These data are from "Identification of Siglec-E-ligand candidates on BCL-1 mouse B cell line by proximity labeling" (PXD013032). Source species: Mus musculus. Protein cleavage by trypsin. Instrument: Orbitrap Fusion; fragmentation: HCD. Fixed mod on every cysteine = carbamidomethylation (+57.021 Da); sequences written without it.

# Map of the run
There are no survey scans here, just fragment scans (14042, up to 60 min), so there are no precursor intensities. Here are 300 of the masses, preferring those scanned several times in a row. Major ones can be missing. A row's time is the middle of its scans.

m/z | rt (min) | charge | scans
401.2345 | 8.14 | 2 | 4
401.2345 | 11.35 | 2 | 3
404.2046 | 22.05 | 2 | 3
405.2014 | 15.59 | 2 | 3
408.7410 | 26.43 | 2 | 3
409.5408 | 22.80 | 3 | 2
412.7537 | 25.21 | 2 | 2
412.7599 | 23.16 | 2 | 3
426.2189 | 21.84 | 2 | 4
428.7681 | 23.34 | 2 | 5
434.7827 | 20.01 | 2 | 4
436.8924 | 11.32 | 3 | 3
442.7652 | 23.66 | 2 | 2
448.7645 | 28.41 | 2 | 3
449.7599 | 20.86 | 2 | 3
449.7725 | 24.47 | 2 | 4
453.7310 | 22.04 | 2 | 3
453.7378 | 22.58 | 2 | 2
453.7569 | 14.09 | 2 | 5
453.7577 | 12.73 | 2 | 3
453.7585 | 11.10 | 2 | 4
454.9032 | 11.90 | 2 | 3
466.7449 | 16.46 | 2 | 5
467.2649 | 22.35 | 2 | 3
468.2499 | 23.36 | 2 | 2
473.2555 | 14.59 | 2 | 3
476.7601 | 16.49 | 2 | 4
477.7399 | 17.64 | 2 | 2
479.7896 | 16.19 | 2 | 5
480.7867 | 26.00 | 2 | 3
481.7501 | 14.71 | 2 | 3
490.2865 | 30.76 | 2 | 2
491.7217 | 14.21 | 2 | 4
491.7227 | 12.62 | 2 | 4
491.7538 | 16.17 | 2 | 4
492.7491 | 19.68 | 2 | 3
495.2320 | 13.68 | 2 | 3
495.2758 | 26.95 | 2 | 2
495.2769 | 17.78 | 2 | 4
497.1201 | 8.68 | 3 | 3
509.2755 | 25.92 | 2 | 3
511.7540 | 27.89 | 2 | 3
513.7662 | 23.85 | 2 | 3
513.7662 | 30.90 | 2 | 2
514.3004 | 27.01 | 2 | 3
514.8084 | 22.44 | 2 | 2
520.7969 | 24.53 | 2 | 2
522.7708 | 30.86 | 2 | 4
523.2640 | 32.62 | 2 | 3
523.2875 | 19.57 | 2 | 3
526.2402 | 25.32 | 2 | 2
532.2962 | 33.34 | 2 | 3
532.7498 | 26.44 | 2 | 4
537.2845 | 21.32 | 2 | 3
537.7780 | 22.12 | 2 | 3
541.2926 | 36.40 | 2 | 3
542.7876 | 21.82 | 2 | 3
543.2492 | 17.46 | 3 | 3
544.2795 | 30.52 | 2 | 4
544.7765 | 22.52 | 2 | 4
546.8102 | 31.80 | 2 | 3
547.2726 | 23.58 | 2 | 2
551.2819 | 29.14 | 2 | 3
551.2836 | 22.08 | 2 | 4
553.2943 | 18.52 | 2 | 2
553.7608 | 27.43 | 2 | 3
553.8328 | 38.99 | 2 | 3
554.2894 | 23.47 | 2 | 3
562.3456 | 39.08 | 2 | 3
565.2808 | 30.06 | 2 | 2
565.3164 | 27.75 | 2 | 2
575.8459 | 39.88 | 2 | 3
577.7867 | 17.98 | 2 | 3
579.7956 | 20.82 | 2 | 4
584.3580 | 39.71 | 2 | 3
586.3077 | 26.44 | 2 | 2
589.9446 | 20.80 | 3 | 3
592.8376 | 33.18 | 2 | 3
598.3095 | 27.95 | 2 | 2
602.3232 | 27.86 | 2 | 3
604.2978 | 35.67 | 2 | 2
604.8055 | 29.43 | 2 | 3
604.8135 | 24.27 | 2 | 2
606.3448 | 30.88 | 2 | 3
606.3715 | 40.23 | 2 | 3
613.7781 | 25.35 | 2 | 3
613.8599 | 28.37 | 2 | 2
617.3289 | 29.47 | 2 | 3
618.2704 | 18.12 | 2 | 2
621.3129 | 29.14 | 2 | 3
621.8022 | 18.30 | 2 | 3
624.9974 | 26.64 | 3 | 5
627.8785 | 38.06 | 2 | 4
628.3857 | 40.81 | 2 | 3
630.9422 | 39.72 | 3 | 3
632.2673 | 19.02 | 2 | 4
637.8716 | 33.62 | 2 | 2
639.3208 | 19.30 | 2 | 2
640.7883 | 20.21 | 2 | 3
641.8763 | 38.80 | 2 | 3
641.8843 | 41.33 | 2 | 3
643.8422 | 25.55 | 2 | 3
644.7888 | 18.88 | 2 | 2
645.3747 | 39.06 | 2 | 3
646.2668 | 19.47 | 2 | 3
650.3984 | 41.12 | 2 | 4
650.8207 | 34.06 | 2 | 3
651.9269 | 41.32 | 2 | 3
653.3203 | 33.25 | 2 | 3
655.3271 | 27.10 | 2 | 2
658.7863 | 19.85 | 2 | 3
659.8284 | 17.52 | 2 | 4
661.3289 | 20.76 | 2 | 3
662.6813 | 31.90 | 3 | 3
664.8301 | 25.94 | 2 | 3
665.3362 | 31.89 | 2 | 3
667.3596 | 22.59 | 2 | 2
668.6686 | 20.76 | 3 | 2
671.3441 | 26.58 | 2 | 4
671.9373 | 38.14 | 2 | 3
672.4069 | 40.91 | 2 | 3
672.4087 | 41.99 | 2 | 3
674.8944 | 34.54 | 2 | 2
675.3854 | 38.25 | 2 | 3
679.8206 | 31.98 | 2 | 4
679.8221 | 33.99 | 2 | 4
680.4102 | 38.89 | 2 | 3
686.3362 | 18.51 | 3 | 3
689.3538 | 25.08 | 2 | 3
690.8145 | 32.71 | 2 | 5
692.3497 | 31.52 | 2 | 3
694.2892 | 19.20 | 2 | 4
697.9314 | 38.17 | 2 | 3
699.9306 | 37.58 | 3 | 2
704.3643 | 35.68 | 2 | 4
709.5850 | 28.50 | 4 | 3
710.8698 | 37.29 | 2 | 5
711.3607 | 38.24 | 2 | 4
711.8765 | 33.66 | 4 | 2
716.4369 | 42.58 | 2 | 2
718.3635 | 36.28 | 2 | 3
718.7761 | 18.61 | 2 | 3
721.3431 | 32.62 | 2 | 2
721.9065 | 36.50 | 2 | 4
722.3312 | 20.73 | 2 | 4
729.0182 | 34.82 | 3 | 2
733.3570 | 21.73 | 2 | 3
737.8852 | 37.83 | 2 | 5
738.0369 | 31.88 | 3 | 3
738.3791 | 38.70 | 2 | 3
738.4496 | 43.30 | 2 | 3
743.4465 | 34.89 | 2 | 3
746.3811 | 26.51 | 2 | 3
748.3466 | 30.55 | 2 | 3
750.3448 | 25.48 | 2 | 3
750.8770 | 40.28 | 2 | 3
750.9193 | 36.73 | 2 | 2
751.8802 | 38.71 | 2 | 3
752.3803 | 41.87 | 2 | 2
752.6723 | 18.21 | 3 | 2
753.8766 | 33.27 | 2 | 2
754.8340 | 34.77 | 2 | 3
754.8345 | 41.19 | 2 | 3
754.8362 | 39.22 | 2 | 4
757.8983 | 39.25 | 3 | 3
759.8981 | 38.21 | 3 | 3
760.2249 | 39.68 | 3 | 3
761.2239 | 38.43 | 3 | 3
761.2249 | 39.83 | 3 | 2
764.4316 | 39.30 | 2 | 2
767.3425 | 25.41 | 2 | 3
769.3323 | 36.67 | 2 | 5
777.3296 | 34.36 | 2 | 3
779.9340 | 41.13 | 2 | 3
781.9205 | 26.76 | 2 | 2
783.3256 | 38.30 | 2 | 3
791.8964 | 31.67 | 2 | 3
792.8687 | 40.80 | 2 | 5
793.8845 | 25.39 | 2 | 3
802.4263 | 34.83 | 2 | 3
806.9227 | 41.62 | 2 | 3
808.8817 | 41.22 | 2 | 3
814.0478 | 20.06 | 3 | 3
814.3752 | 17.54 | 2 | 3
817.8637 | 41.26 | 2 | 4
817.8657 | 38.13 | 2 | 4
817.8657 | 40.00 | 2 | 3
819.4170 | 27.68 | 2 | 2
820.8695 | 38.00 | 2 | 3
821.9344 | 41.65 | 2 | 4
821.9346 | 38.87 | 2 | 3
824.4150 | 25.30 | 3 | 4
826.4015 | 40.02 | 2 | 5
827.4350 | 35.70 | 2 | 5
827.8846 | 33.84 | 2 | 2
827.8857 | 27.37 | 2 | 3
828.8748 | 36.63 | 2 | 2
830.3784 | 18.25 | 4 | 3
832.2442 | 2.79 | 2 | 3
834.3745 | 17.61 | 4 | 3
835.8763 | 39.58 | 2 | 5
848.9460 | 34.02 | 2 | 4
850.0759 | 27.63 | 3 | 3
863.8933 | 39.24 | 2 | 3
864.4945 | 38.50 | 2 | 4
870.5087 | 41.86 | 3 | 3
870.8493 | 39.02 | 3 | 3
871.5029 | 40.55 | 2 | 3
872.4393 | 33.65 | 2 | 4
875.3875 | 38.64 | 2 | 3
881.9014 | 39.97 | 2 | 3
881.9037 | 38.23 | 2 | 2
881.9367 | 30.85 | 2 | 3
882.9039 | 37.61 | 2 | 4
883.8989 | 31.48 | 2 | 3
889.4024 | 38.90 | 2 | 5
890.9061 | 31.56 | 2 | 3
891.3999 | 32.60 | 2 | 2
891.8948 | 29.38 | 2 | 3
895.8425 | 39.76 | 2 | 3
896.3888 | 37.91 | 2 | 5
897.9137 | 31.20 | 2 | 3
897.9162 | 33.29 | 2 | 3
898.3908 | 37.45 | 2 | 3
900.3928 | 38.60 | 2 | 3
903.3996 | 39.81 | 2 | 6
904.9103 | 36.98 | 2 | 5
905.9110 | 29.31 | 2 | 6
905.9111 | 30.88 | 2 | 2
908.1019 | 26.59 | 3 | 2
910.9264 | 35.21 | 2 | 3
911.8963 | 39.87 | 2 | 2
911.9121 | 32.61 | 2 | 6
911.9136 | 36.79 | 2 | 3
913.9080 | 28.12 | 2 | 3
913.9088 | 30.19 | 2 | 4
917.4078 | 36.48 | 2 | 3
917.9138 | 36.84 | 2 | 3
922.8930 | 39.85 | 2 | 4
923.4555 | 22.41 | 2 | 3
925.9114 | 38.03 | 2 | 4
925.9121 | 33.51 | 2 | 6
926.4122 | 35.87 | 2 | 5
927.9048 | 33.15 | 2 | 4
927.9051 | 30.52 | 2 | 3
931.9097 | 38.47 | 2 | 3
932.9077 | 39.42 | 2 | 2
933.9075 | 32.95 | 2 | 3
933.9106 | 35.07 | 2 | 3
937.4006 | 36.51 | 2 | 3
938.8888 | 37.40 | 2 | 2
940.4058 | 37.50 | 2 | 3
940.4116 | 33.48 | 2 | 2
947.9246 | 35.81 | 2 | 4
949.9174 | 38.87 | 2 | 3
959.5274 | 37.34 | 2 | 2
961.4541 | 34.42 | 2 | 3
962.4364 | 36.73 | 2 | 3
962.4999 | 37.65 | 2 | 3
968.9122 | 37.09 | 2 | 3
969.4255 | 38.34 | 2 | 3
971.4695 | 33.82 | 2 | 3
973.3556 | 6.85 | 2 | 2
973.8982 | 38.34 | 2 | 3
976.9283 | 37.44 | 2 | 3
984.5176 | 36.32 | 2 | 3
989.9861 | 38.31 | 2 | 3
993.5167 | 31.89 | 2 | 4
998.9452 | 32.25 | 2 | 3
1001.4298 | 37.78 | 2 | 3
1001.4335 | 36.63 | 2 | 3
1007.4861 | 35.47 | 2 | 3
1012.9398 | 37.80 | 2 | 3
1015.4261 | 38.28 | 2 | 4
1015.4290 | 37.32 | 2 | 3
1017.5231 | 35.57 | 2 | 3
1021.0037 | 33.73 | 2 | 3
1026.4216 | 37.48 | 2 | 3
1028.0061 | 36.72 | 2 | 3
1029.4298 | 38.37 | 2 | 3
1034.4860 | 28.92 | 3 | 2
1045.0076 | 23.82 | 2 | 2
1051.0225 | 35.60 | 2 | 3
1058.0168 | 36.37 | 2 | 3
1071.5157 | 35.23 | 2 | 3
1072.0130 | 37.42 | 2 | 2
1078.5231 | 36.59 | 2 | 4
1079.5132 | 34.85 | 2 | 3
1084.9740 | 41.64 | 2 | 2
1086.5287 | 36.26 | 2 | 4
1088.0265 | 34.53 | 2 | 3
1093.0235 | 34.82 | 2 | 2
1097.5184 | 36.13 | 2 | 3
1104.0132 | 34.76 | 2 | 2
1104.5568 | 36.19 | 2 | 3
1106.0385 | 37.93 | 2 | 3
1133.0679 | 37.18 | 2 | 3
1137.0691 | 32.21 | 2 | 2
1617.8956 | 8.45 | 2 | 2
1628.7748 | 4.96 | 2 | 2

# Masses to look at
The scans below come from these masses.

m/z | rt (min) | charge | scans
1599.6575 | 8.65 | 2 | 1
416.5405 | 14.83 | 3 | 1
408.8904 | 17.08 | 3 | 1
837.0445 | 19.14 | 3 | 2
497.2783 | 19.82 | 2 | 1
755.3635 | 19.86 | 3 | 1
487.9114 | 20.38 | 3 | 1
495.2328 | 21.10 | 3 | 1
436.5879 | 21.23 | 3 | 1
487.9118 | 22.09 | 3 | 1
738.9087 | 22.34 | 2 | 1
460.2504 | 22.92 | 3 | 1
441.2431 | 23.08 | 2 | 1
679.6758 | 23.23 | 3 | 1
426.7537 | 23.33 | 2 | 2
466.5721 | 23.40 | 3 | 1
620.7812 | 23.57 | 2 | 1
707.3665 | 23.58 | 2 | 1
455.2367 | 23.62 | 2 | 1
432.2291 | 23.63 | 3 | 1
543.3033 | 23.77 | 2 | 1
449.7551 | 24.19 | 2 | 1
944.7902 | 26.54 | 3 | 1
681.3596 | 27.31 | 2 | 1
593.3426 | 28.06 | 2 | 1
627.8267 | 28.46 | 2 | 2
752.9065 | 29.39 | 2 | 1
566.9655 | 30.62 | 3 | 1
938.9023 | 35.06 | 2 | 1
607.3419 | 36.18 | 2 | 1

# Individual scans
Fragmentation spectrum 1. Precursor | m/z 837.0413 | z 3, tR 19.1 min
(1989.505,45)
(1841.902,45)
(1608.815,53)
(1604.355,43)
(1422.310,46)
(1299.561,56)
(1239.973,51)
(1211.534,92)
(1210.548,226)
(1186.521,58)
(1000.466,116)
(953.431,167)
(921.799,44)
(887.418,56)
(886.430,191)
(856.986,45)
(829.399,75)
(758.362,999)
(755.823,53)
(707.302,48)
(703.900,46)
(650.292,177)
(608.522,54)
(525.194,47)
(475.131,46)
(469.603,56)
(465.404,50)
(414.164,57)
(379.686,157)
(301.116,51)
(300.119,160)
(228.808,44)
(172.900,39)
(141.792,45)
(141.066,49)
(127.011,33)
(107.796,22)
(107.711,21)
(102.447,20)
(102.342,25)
Peptide call: GDAGP(+15.99)AGPKGEP(+15.99)GSP(+15.99)GENGAP(+15.99)GQMGPR (30%); GDAGP(+15.99)AGPKGEP(+15.99)GSP(+15.99)GENGAPGQM(+15.99)GPR (5%)
The site of the modification is ambiguous.
Ions assigned (best match):
internal GEP(+15.99)	300.119
b4	301.116
y7++	379.686
b5	414.164
y13++	650.292
y7	758.362
y8	829.399
y9	886.430
b11	953.431
y10	1000.466
y12	1186.521
b14	1210.548
y13	1299.561

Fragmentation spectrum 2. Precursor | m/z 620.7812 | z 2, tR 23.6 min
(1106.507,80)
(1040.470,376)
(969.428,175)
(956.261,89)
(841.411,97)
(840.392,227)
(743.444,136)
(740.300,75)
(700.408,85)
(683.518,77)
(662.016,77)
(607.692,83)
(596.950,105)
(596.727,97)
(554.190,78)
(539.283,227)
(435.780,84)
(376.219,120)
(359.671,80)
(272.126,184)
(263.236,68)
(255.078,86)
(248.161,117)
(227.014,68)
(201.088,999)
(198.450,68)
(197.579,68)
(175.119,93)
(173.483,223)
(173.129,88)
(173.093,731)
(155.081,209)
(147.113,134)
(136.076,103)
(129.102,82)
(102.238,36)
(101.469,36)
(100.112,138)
Peptide call: AEAES(+27.99)WYQTK (90%)
Ions assigned:
y1-H2O	129.102
immonium Y	136.076
y1	147.113
a2	173.093
b2	201.088
y2	248.161
b3	272.126
y3	376.219
y4	539.283
y6	840.392
y7	969.428
y8	1040.470

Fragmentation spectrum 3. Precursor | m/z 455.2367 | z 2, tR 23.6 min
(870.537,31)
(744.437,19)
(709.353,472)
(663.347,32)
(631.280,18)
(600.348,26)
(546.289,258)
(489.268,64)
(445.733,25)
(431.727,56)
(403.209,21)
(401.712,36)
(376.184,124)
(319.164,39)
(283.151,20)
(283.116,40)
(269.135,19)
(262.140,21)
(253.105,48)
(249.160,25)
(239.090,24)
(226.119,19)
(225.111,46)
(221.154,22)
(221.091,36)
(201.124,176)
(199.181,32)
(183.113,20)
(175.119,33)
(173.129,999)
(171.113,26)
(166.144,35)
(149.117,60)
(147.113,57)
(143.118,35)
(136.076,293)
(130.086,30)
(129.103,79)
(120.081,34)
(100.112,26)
Peptide call: SLYGLGGS(+27.99)K (90%)
Ions assigned:
y1-H2O	129.103
y1-NH3	130.086
immonium Y	136.076
internal GL-CO	143.118
y1	147.113
internal GL	171.113
a2	173.129
b2-H2O	183.113
b2	201.124
internal YG	221.091
y2	262.140
y3	319.164
y4	376.184
y8-NH3++	403.209
y5	489.268
y6	546.289
y7	709.353

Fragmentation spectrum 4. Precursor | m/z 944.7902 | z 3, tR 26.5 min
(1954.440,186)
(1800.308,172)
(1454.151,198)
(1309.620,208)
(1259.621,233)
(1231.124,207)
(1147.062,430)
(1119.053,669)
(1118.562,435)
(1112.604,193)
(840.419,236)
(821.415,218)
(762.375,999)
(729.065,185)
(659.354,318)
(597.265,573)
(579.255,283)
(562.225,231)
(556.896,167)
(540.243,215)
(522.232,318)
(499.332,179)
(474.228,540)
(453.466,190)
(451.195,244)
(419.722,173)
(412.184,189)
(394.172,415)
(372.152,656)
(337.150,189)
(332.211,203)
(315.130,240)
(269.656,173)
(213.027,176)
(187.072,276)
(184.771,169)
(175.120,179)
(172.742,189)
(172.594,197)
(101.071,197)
Peptide call: ITEIQKSWGQNTQGNFSFQFCRR (30%)
Ions assigned:
immonium Q	101.071
y1	175.120
y3-NH3	474.228
y21++	1309.620

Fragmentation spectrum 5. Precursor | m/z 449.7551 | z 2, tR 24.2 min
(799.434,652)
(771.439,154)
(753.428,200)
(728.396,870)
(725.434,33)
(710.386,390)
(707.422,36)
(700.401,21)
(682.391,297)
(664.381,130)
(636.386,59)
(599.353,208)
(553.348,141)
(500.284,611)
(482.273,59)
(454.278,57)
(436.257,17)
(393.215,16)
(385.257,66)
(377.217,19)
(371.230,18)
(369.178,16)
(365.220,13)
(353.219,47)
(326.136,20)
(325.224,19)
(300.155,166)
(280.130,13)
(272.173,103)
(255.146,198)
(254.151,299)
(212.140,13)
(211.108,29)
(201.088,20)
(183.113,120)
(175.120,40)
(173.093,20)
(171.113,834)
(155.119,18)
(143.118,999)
Peptide call: GLEVDLPR (50%); GLEDVLPR (20%)
The order of two neighbouring residues is in doubt.
Ions assigned (best match):
a2	143.118
b2	171.113
y1	175.120
y2-NH3	255.146
y2	272.173
b3	300.155
y3	385.257
y4-H2O	482.273
y4	500.284
y5	599.353
y6-H2O	710.386
y6	728.396

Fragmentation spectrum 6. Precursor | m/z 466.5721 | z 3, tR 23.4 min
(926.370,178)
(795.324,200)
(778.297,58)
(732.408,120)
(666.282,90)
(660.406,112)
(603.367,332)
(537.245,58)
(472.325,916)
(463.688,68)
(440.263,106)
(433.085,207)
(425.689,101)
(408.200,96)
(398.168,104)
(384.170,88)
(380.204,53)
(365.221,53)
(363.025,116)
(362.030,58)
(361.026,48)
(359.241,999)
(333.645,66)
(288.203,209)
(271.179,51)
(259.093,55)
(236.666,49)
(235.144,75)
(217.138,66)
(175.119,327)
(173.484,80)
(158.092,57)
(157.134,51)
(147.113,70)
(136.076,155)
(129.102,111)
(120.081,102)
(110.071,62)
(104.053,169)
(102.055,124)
Peptide call: K(+27.99)NHEEEMLALR (45%); (+27.99)-KNHEEEMLALR (40%)
The site of the modification is ambiguous.
Ions assigned (best match):
immonium E	102.055
immonium M	104.053
immonium H	110.071
a1	129.102
b2++	136.076
y1-NH3	158.092
y1	175.119
y4++	236.666
internal EE	259.093
y2-NH3	271.179
y2	288.203
b5++	333.645
y3	359.241
a3	380.204
b6++	398.168
b3	408.200
b7++	463.688
y4	472.325
b4	537.245
y5	603.367
b5	666.282
y6	732.408
b6-NH3	778.297
b6	795.324
b7	926.370

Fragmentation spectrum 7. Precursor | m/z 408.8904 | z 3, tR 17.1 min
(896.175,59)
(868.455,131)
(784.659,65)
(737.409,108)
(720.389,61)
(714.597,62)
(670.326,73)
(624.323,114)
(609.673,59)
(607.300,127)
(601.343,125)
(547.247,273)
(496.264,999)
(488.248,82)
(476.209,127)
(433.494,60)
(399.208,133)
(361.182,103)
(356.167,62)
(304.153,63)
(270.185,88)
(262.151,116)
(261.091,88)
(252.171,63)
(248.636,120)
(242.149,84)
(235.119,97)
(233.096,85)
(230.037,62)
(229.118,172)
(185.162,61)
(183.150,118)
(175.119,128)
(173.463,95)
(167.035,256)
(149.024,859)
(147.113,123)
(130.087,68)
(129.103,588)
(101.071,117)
Peptide call: KVEMLQPHSR (99%)
Ions assigned:
immonium Q	101.071
y1	175.119
y4++	248.636
y2	262.151
y5-NH3++	304.153
y3	399.208
b4	488.248
y4	496.264
b5	601.343
y5-NH3	607.300
y5	624.323
y6-NH3	720.389
y6	737.409
y7	868.455

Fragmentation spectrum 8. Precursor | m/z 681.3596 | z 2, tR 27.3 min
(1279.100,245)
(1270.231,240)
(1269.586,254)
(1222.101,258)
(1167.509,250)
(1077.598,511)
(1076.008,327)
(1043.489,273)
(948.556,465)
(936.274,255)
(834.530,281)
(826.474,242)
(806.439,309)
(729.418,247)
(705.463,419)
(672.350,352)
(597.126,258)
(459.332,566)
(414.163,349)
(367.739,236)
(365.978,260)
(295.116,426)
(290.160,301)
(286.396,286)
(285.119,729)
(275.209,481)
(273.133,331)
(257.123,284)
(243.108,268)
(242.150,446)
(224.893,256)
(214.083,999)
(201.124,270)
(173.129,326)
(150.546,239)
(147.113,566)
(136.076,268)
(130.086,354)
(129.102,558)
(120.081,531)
Peptide call: (+27.99)-ANAENEFVALKK (90%)
Ions assigned:
immonium F	120.081
y1-H2O	129.102
y1-NH3	130.086
y1	147.113
b2	214.083
a3	257.123
y2	275.209
b3	285.119
b4	414.163
y4	459.332
precursor-H2O++	672.350
y6	705.463
y8	948.556
y9	1077.598

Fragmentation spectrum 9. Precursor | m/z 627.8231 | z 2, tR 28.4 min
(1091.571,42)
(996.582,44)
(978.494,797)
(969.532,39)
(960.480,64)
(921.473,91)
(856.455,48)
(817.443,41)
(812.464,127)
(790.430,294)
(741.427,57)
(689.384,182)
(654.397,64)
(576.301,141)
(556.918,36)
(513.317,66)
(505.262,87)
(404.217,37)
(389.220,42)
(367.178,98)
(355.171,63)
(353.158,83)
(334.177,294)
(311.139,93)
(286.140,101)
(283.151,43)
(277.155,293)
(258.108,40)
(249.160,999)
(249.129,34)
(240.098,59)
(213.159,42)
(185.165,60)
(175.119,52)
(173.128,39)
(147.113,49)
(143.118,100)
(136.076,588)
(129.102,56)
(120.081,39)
Peptide call: YLGMTLATDAAK (99%)
Ions assigned:
y1-H2O	129.102
immonium Y	136.076
y1	147.113
a2	249.160
internal DAA	258.108
b2	277.155
b3	334.177
y4	404.217
y5	505.262
y6	576.301
y7	689.384
y8	790.430
y9	921.473
y10-H2O	960.480
y10	978.494
y11	1091.571

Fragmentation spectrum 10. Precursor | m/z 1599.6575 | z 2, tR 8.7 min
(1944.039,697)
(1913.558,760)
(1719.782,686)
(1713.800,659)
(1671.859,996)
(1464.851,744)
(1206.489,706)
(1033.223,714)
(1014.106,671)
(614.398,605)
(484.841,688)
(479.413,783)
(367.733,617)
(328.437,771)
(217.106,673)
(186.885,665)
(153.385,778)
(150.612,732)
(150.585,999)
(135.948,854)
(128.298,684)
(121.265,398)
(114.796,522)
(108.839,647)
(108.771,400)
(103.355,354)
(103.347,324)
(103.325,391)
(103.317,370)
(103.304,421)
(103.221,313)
Peptide call: unassigned

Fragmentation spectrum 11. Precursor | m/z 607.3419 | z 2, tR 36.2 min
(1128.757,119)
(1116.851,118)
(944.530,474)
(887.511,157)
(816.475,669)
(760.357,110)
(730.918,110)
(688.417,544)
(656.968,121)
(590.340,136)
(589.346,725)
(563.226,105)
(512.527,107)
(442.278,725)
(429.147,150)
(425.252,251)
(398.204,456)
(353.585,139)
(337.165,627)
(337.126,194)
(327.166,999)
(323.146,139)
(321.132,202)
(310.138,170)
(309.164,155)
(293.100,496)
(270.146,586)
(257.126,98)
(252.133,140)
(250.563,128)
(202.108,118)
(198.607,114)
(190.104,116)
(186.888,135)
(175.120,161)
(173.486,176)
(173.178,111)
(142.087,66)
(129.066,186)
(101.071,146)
Peptide call: (+27.99)-IQGAQVFPGIR (90%)
Ions assigned:
immonium Q	101.071
internal GA	129.066
b1	142.087
y1	175.120
b2-H2O	252.133
internal QGA	257.126
b2	270.146
b3-NH3	310.138
b3	327.166
b4	398.204
y4-NH3	425.252
y4	442.278
y5	589.346
y6	688.417
y7	816.475
y8	887.511
y9	944.530

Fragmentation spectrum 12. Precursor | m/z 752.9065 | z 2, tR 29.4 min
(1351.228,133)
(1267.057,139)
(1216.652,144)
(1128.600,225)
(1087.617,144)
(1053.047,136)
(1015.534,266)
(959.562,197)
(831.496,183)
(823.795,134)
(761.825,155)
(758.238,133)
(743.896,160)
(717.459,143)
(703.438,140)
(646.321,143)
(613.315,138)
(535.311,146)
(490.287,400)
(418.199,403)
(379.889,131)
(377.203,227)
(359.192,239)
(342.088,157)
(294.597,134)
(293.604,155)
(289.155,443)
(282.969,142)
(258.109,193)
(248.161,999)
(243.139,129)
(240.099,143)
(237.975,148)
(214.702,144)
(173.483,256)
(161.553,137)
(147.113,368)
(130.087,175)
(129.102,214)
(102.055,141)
Peptide call: (+27.99)-FLEQQNKVLETK (85%)
Ions assigned:
immonium E	102.055
y1-H2O	129.102
y1-NH3	130.087
y1	147.113
internal EQ-H2O	240.099
y2	248.161
internal EQ	258.109
b2	289.155
y3-H2O	359.192
y3	377.203
b3	418.199
y4	490.287
y9-H2O++	535.311
y6	717.459
precursor-H2O++	743.896
y7	831.496
y8	959.562
b8	1015.534
y9	1087.617
b9	1128.600
y10	1216.652

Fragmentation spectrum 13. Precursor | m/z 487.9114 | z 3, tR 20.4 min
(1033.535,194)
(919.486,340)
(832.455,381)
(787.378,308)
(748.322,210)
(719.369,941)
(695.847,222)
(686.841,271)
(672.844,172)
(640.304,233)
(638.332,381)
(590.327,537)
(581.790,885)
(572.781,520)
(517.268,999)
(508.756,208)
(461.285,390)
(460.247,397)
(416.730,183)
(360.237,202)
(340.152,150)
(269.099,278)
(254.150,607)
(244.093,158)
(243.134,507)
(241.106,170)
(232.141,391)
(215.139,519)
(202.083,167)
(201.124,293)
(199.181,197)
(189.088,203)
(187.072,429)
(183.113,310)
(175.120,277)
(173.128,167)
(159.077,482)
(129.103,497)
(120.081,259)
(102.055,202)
Peptide call: AS(+27.99)LENSLEETKGR (80%); (+27.99)-ASLENSLEETKGR (10%)
The site of the modification is ambiguous.
Ions assigned (best match):
immonium E	102.055
a2	159.077
internal SL-CO	173.128
y1	175.120
internal SL-H2O	183.113
b2	187.072
internal SL	201.124
internal NS	202.083
internal LE-CO	215.139
y2	232.141
internal LE	243.134
internal EN	244.093
y3	360.237
y7++	416.730
y8++	460.247
y4	461.285
y9-NH3++	508.756
y9++	517.268
y10-H2O++	572.781
y10++	581.790
y5	590.327
y11++	638.332
y12-H2O++	686.841
y12++	695.847
y6	719.369
y7	832.455
y8	919.486
y9	1033.535

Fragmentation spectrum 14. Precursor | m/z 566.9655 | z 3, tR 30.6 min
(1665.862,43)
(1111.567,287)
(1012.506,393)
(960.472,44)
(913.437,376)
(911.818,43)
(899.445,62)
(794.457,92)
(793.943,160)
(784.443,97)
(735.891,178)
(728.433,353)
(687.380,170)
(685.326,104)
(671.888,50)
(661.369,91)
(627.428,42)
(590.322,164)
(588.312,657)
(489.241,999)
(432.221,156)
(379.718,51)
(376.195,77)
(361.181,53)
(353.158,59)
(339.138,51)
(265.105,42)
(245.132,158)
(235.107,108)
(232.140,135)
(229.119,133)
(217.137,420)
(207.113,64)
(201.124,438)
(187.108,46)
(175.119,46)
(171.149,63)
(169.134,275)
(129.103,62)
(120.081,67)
Peptide call: DLGGDRLADVVVGAEGR (99%)
Ions assigned:
y1	175.119
a2	201.124
b2	229.119
y2	232.140
y3	361.181
y4	432.221
y5	489.241
y6	588.312
y7	687.380
y15++	735.891
b9	913.437
b10	1012.506
b11	1111.567

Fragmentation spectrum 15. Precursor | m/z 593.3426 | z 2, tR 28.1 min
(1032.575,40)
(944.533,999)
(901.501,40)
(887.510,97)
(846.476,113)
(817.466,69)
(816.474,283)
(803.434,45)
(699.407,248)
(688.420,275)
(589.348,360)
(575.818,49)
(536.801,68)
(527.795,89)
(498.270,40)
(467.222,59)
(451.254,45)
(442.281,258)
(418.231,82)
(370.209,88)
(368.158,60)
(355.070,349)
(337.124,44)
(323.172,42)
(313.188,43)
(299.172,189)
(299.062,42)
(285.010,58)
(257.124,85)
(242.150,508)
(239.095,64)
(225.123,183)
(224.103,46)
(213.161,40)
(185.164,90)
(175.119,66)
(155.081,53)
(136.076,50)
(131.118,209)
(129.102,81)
Compared with scan 11, this peptide measures about 28.00 Da lighter. The peaks in common include scan 11's y1, y4, y5, y6, y7, y8 and y9. Moved by the same mass: that scan's b2 to 242.150, b3 to 299.172, b4 to 370.209.
Peptide call: IQGAQVFPGIR (99%)
Ions assigned:
y1	175.119
b2-NH3	225.123
b2	242.150
internal QGA	257.124
b3	299.172
b4	370.209
y4	442.281
b5	498.270
y10++	536.801
y5	589.348
y6	688.420
y7	816.474
y8	887.510
y9	944.533
Likely interfering peptide: GPSVFPLAPSSK (2+), giving b2 155.081, y4 418.231, y7 699.407, y8 846.476, y10 1032.575

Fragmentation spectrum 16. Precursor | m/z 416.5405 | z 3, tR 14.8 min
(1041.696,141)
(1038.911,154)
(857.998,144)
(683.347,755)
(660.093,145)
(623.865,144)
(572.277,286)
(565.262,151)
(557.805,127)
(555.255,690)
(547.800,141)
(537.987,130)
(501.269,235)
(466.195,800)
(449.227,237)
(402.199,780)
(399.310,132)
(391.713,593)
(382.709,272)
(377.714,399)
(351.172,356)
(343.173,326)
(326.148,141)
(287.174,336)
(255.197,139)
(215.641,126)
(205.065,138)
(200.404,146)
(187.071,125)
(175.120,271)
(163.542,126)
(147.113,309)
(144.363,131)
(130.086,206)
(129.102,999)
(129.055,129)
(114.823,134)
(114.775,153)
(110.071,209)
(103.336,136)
Peptide call: ADRPDKVN(+0.98)GM(+15.99)K (99%)
Ions assigned:
y1-H2O	129.102
y1-NH3	130.086
y1	147.113
b2	187.071
internal GM(+15.99)	205.065
y3-CH4SO	287.174
b3-NH3	326.148
b3	343.173
y3	351.172
b7-H2O++	382.709
b7++	391.713
y4-CH4SO	402.199
b8++	449.227
y4	466.195
y5-CH4SO	501.269
b5	555.255
y5	565.262
b6	683.347

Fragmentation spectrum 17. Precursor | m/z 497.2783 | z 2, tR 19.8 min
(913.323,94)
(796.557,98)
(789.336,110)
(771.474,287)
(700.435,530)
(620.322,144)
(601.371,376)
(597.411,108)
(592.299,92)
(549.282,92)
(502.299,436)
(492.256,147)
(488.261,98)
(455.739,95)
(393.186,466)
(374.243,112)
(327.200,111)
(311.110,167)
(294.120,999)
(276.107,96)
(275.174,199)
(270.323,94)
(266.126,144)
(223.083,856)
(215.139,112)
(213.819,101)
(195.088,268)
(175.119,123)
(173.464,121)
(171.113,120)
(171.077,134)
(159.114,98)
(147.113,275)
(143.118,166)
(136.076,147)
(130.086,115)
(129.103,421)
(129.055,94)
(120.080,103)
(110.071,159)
Peptide call: (+27.99)-GHAVVGAVGAK (90%)
Ions assigned:
immonium H	110.071
y1-H2O	129.103
y1-NH3	130.086
internal AV-CO	143.118
y1	147.113
internal AV	171.113
a2	195.088
b2	223.083
a3	266.126
y3	275.174
b3-H2O	276.107
b3	294.120
y4	374.243
b4	393.186
b5	492.256
y6	502.299
b6	549.282
y7	601.371
b7	620.322
y8	700.435
y9	771.474

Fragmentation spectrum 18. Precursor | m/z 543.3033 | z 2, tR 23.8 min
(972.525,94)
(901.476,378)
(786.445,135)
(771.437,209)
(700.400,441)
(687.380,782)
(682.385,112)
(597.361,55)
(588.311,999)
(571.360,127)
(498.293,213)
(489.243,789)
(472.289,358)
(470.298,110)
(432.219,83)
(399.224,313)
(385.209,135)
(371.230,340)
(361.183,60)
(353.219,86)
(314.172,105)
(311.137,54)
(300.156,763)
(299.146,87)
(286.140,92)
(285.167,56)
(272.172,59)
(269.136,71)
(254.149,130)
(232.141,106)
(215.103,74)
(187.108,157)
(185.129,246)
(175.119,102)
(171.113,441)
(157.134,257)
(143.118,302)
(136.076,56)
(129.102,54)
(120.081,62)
Compared with scan 14, the neutral mass is about 613.28 Da lighter. The peaks in common include scan 14's y1, y2, y3, y4, y5, y6 and y7. Moved by the same mass: scan 14's b9 to 300.156 (b3 here), b10 to 399.224 (b4 here), b11 to 498.293 (b5 here).
Peptide call: LADVVVGAEGR (99%)
Ions assigned:
a2	157.134
y1	175.119
b2	185.129
internal DV-CO	187.108
internal DV	215.103
y2	232.141
internal ADV	286.140
b3	300.156
internal DVV	314.172
y3	361.183
a4	371.230
internal ADVV	385.209
b4	399.224
y4	432.219
a5	470.298
y5	489.243
b5	498.293
y6	588.311
b6	597.361
y7	687.380
y8	786.445
y9	901.476

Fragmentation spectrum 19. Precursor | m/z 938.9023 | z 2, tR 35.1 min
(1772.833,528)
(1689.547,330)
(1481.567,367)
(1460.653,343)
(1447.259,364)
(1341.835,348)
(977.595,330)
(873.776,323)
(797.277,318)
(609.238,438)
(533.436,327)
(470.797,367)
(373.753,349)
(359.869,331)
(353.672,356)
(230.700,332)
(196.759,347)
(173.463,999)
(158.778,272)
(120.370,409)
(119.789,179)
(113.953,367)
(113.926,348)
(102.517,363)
Peptide call: no peptide assigned

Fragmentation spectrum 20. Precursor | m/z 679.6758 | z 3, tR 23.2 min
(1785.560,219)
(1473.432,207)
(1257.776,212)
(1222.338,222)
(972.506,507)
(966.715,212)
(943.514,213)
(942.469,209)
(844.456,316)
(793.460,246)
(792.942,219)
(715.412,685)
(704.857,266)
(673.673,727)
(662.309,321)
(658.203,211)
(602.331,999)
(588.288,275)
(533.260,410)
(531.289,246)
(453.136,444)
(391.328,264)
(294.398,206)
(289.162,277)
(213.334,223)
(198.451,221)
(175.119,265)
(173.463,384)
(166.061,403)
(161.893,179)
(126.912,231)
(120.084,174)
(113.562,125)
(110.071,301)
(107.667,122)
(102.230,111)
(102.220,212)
Peptide call: (+27.99)-HGDDLRNTKQEIAEINR (90%)
Ions assigned:
immonium H	110.071
b1	166.061
y1	175.119
y2	289.162
b4	453.136
y4	531.289
b9++	533.260
b10-H2O++	588.288
y5	602.331
precursor-H2O+++	673.673
y6	715.412
y13++	792.942
y7	844.456
y8	972.506

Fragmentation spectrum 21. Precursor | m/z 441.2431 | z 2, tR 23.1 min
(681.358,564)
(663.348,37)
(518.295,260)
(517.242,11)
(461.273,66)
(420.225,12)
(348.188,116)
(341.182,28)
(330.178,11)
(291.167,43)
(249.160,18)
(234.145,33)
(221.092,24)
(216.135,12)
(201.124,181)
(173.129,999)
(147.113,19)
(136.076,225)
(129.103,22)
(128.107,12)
Relative to scan 3, this peptide measures about 27.99 Da lighter. The peaks in common include that scan's b2 and y1. Moved by the same mass: that scan's y2 to 234.145, y4 to 348.188, y5 to 461.273, y6 to 518.295, y7 to 681.358.
Peptide call: SLYGLGGSK (99%)
Ions assigned:
y1-H2O	129.103
immonium Y	136.076
y1	147.113
a2	173.129
b2	201.124
y2-H2O	216.135
internal YG	221.092
y2	234.145
y3	291.167
y4-H2O	330.178
y7++	341.182
y4	348.188
y5	461.273
y6	518.295
y7-H2O	663.348
y7	681.358

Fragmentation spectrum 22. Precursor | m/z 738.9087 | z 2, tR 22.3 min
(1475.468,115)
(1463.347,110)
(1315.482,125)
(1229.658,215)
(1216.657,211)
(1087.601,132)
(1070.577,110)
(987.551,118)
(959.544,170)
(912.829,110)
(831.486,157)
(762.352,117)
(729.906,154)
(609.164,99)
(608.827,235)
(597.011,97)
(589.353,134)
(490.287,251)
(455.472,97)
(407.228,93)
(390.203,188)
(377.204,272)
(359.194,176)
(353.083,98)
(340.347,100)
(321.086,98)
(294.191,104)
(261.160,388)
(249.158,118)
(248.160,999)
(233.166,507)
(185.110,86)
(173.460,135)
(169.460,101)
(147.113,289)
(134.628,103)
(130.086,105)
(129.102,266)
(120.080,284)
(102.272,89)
Compared with scan 12, this peptide measures about 28.00 Da lighter. Recurring here: scan 12's y1, y2, y3, y4, y7, y8, y9 and y10. Moved by the same mass: scan 12's b2 to 261.160, b3 to 390.203.
Peptide call: FLEQQNKVLETK (99%)
Ions assigned:
immonium F	120.080
y1-H2O	129.102
y1-NH3	130.086
y1	147.113
a2	233.166
y2	248.160
b2	261.160
y3-H2O	359.194
y3	377.204
b3	390.203
y4	490.287
y5	589.353
y10++	608.827
precursor-H2O++	729.906
y7	831.486
y8	959.544
y9-NH3	1070.577
y9	1087.601
y10	1216.657
b10	1229.658

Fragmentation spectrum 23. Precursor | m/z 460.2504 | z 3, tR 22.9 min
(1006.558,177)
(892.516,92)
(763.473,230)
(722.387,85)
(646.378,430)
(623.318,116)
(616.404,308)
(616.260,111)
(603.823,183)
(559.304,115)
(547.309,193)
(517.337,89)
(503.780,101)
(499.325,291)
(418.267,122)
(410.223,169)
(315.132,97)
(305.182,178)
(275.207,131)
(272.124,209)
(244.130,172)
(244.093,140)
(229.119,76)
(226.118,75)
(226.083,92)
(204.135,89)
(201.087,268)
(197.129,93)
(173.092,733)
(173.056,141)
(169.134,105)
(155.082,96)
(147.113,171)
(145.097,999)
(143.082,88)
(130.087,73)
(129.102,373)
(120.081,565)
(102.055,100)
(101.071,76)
Peptide call: TAAENEFVT(+27.99)LKK (90%)
Ions assigned:
immonium E	102.055
immonium F	120.081
y1-H2O	129.102
y1-NH3	130.087
internal AA	143.082
a2	145.097
y1	147.113
b2-H2O	155.082
b2	173.092
internal AE	201.087
internal EN-H2O	226.083
b3-H2O	226.118
internal VT(+27.99)	229.119
internal EN	244.093
b3	244.130
internal AAE	272.124
y2	275.207
internal AEN	315.132
y4-H2O	499.325
y8++	503.780
y4	517.337
y9-H2O++	559.304
y10++	603.823
b6	616.260
y5	616.404
y6	763.473
y7	892.516
y8	1006.558

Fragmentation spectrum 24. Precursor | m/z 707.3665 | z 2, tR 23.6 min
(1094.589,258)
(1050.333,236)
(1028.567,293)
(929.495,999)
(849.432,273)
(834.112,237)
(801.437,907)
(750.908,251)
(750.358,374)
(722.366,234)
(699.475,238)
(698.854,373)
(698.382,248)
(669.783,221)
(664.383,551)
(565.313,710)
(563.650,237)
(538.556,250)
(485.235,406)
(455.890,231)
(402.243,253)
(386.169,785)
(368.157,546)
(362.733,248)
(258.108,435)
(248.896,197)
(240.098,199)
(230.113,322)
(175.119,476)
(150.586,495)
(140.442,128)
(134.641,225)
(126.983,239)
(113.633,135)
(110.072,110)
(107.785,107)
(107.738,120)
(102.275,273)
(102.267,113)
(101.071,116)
Peptide call: (+27.99)-TQQVQHVYQVR (85%)
Ions assigned:
immonium Q	101.071
immonium H	110.072
y1	175.119
a2	230.113
b2-H2O	240.098
b2	258.108
b3-H2O	368.157
b3	386.169
y3	402.243
b4	485.235
y4	565.313
y5	664.383
precursor-NH3++	698.854
b6	750.358
y6	801.437
b7	849.432
y7	929.495
y8	1028.567

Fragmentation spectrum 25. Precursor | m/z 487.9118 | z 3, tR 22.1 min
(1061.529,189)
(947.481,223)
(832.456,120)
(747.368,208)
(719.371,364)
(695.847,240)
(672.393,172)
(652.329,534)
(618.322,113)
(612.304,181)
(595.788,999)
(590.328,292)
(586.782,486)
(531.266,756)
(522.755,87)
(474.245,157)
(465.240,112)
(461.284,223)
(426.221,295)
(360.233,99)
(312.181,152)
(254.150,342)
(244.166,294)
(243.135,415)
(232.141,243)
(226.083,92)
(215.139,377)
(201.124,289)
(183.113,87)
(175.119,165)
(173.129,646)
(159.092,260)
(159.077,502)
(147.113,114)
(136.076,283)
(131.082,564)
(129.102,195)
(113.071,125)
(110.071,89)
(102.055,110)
Peptide call: ASLENN(+0.98)LEETKGR (98%)
Ions assigned:
immonium E	102.055
a2	131.082
b2	159.077
internal SL-CO	173.129
y1	175.119
internal SL-H2O	183.113
internal SL	201.124
internal LE-CO	215.139
y2	232.141
internal LE	243.135
a3	244.166
b3-H2O	254.150
y3	360.233
y4	461.284
y8-H2O++	465.240
y8++	474.245
y9-NH3++	522.755
y9++	531.266
y10-H2O++	586.782
y5	590.328
y10++	595.788
y11++	652.329
y12++	695.847
y6	719.371
y7	832.456
y8	947.481
y9	1061.529

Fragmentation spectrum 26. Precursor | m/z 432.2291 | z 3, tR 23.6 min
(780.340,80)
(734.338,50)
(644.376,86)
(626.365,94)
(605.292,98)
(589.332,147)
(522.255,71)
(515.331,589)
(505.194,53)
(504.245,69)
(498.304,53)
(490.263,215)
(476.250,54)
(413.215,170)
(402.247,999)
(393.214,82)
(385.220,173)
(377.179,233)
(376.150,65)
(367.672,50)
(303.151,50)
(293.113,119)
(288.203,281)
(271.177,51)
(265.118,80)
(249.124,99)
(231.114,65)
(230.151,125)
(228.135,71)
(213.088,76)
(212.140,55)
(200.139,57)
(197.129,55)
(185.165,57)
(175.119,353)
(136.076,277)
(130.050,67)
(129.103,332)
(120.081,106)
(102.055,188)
Peptide call: TKYET(+27.99)ELNLR (90%)
Ions assigned:
immonium E	102.055
immonium Y	136.076
y1	175.119
internal LN-CO	200.139
b2-H2O	212.140
internal LN	228.135
b2	230.151
internal YE-CO	265.118
y2-NH3	271.177
y2	288.203
internal YE	293.113
y3-NH3	385.220
b3	393.214
y3	402.247
y4-NH3	498.304
y4	515.331
b4	522.255
y5-H2O	626.365
y5	644.376
b6	780.340

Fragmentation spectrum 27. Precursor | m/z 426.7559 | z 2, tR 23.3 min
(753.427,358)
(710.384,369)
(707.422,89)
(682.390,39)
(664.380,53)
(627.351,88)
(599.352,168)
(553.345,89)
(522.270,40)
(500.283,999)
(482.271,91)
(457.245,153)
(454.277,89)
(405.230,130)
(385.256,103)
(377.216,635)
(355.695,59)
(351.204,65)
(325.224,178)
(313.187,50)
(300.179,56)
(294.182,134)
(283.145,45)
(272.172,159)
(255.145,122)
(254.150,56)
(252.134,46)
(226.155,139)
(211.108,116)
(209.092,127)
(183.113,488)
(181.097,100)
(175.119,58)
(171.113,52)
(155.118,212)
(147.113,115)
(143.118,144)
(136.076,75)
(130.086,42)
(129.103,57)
Peptide call: VPSPPTVR (45%); IGGIFAFK (25%)
More than one sequence is compatible with the scan.
Ions assigned (best match):
y1	175.119
y7++	377.216
y4-H2O	454.277
y7	753.427

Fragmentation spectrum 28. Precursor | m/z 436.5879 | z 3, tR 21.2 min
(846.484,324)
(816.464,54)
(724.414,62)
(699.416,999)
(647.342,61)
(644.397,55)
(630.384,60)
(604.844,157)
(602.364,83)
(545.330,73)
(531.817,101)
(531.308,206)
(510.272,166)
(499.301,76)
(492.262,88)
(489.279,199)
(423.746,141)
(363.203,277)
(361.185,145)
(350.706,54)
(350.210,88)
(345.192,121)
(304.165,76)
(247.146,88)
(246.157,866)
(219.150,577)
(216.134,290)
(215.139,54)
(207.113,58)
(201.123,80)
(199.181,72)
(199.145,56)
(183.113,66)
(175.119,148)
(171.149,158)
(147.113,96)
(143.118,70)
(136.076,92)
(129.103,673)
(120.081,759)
Peptide call: VFSKFPIKDAR (99%)
Ions assigned:
immonium F	120.081
y1	175.119
internal SK	216.134
a2	219.150
y2	246.157
b2	247.146
internal FSK-H2O	345.192
y6++	350.210
y3	361.185
internal FSK	363.203
y7++	423.746
y4	489.279
internal FSKF	510.272
y9++	531.308
y5	602.364
y10++	604.844
y6	699.416
y7	846.484

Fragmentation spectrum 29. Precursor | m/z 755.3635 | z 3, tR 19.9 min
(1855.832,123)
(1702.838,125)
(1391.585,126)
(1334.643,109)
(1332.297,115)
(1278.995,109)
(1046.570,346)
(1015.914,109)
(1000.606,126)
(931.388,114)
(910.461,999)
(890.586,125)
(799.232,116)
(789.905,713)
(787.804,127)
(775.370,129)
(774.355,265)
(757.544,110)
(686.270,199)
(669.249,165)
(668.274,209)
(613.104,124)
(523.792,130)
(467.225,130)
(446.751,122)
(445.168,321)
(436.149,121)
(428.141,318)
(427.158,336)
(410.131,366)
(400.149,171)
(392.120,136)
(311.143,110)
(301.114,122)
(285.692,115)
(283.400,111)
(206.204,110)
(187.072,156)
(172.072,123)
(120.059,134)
Peptide call: GENGSP(+15.99)GAP(+15.99)GAPGHPGPPGPVGPSGK (20%); GENGSP(+15.99)GAPGAP(+15.99)GHPGPPGPVGPSGK (20%)
The site of the modification is ambiguous.
Ions assigned (best match):
internal NG	172.072
b2	187.072
b3	301.114
b5-H2O	427.158
b5-NH3	428.141
b5	445.168
y10++	446.751
y12++	523.792
b8-H2O	668.274
b8-NH3	669.249
b8	686.270
y18++	789.905
y21++	910.461
y12	1046.570

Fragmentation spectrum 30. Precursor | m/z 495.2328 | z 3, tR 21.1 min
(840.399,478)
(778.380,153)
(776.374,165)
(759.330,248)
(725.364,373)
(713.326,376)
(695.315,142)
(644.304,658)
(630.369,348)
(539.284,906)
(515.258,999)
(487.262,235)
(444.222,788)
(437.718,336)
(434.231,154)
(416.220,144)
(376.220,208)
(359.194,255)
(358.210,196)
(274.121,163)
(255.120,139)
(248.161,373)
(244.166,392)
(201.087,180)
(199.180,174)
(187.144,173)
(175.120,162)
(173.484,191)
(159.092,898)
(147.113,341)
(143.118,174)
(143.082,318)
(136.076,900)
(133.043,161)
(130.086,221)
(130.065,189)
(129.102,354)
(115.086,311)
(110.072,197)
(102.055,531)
Compared with scan 2, the neutral mass is about 243.13 Da heavier. The peaks in common include scan 2's y1, y2, y3, y4 and y6. Shifted by that mass: that scan's b2 to 444.222 (b4 here), b3 to 515.258 (b5 here).
Peptide call: SRAEAES(+27.99)WYQTK (90%)
Ions assigned:
immonium E	102.055
y1-H2O	129.102
y1-NH3	130.086
immonium Y	136.076
y1	147.113
immonium W	159.092
internal AE	201.087
y2	248.161
y3-H2O	358.210
y3-NH3	359.194
y3	376.220
b4	444.222
a5	487.262
b5	515.258
y4	539.284
b6	644.304
y5	725.364
b7	759.330
y6	840.399

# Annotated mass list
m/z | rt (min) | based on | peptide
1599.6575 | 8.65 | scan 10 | not assigned
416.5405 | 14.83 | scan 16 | ADRPDKVN(+0.98)GM(+15.99)K
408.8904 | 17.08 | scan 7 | KVEMLQPHSR
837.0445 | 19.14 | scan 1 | GDAGP(+15.99)AGPKGEP(+15.99)GSP(+15.99)GENGAP(+15.99)GQMGPR (only a guess)
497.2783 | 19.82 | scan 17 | (+27.99)-GHAVVGAVGAK
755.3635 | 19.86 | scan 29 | GENGSP(+15.99)GAP(+15.99)GAPGHPGPPGPVGPSGK (only a guess)
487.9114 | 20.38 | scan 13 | AS(+27.99)LENSLEETKGR (site uncertain)
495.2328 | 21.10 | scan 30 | SRAEAES(+27.99)WYQTK
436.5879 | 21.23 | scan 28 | VFSKFPIKDAR
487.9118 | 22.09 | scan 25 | ASLENN(+0.98)LEETKGR
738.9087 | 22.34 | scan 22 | FLEQQNKVLETK
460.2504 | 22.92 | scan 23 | TAAENEFVT(+27.99)LKK
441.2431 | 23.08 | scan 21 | SLYGLGGSK
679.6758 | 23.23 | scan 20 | (+27.99)-HGDDLRNTKQEIAEINR
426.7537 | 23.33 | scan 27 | VPSPPTVR (only a guess)
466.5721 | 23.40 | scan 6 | K(+27.99)NHEEEMLALR (site uncertain)
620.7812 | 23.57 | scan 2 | AEAES(+27.99)WYQTK
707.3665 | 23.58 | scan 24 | (+27.99)-TQQVQHVYQVR
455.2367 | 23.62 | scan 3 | SLYGLGGS(+27.99)K
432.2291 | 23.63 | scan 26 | TKYET(+27.99)ELNLR
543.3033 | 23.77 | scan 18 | LADVVVGAEGR
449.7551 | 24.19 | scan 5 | GLEVDLPR (uncertain)
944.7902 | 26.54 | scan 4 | ITEIQKSWGQNTQGNFSFQFCRR (only a guess)
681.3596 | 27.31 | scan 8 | (+27.99)-ANAENEFVALKK
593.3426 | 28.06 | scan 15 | IQGAQVFPGIR
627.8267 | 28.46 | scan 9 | YLGMTLATDAAK
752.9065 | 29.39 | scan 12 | (+27.99)-FLEQQNKVLETK
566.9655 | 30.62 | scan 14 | DLGGDRLADVVVGAEGR
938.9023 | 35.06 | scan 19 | not assigned
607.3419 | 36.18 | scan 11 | (+27.99)-IQGAQVFPGIR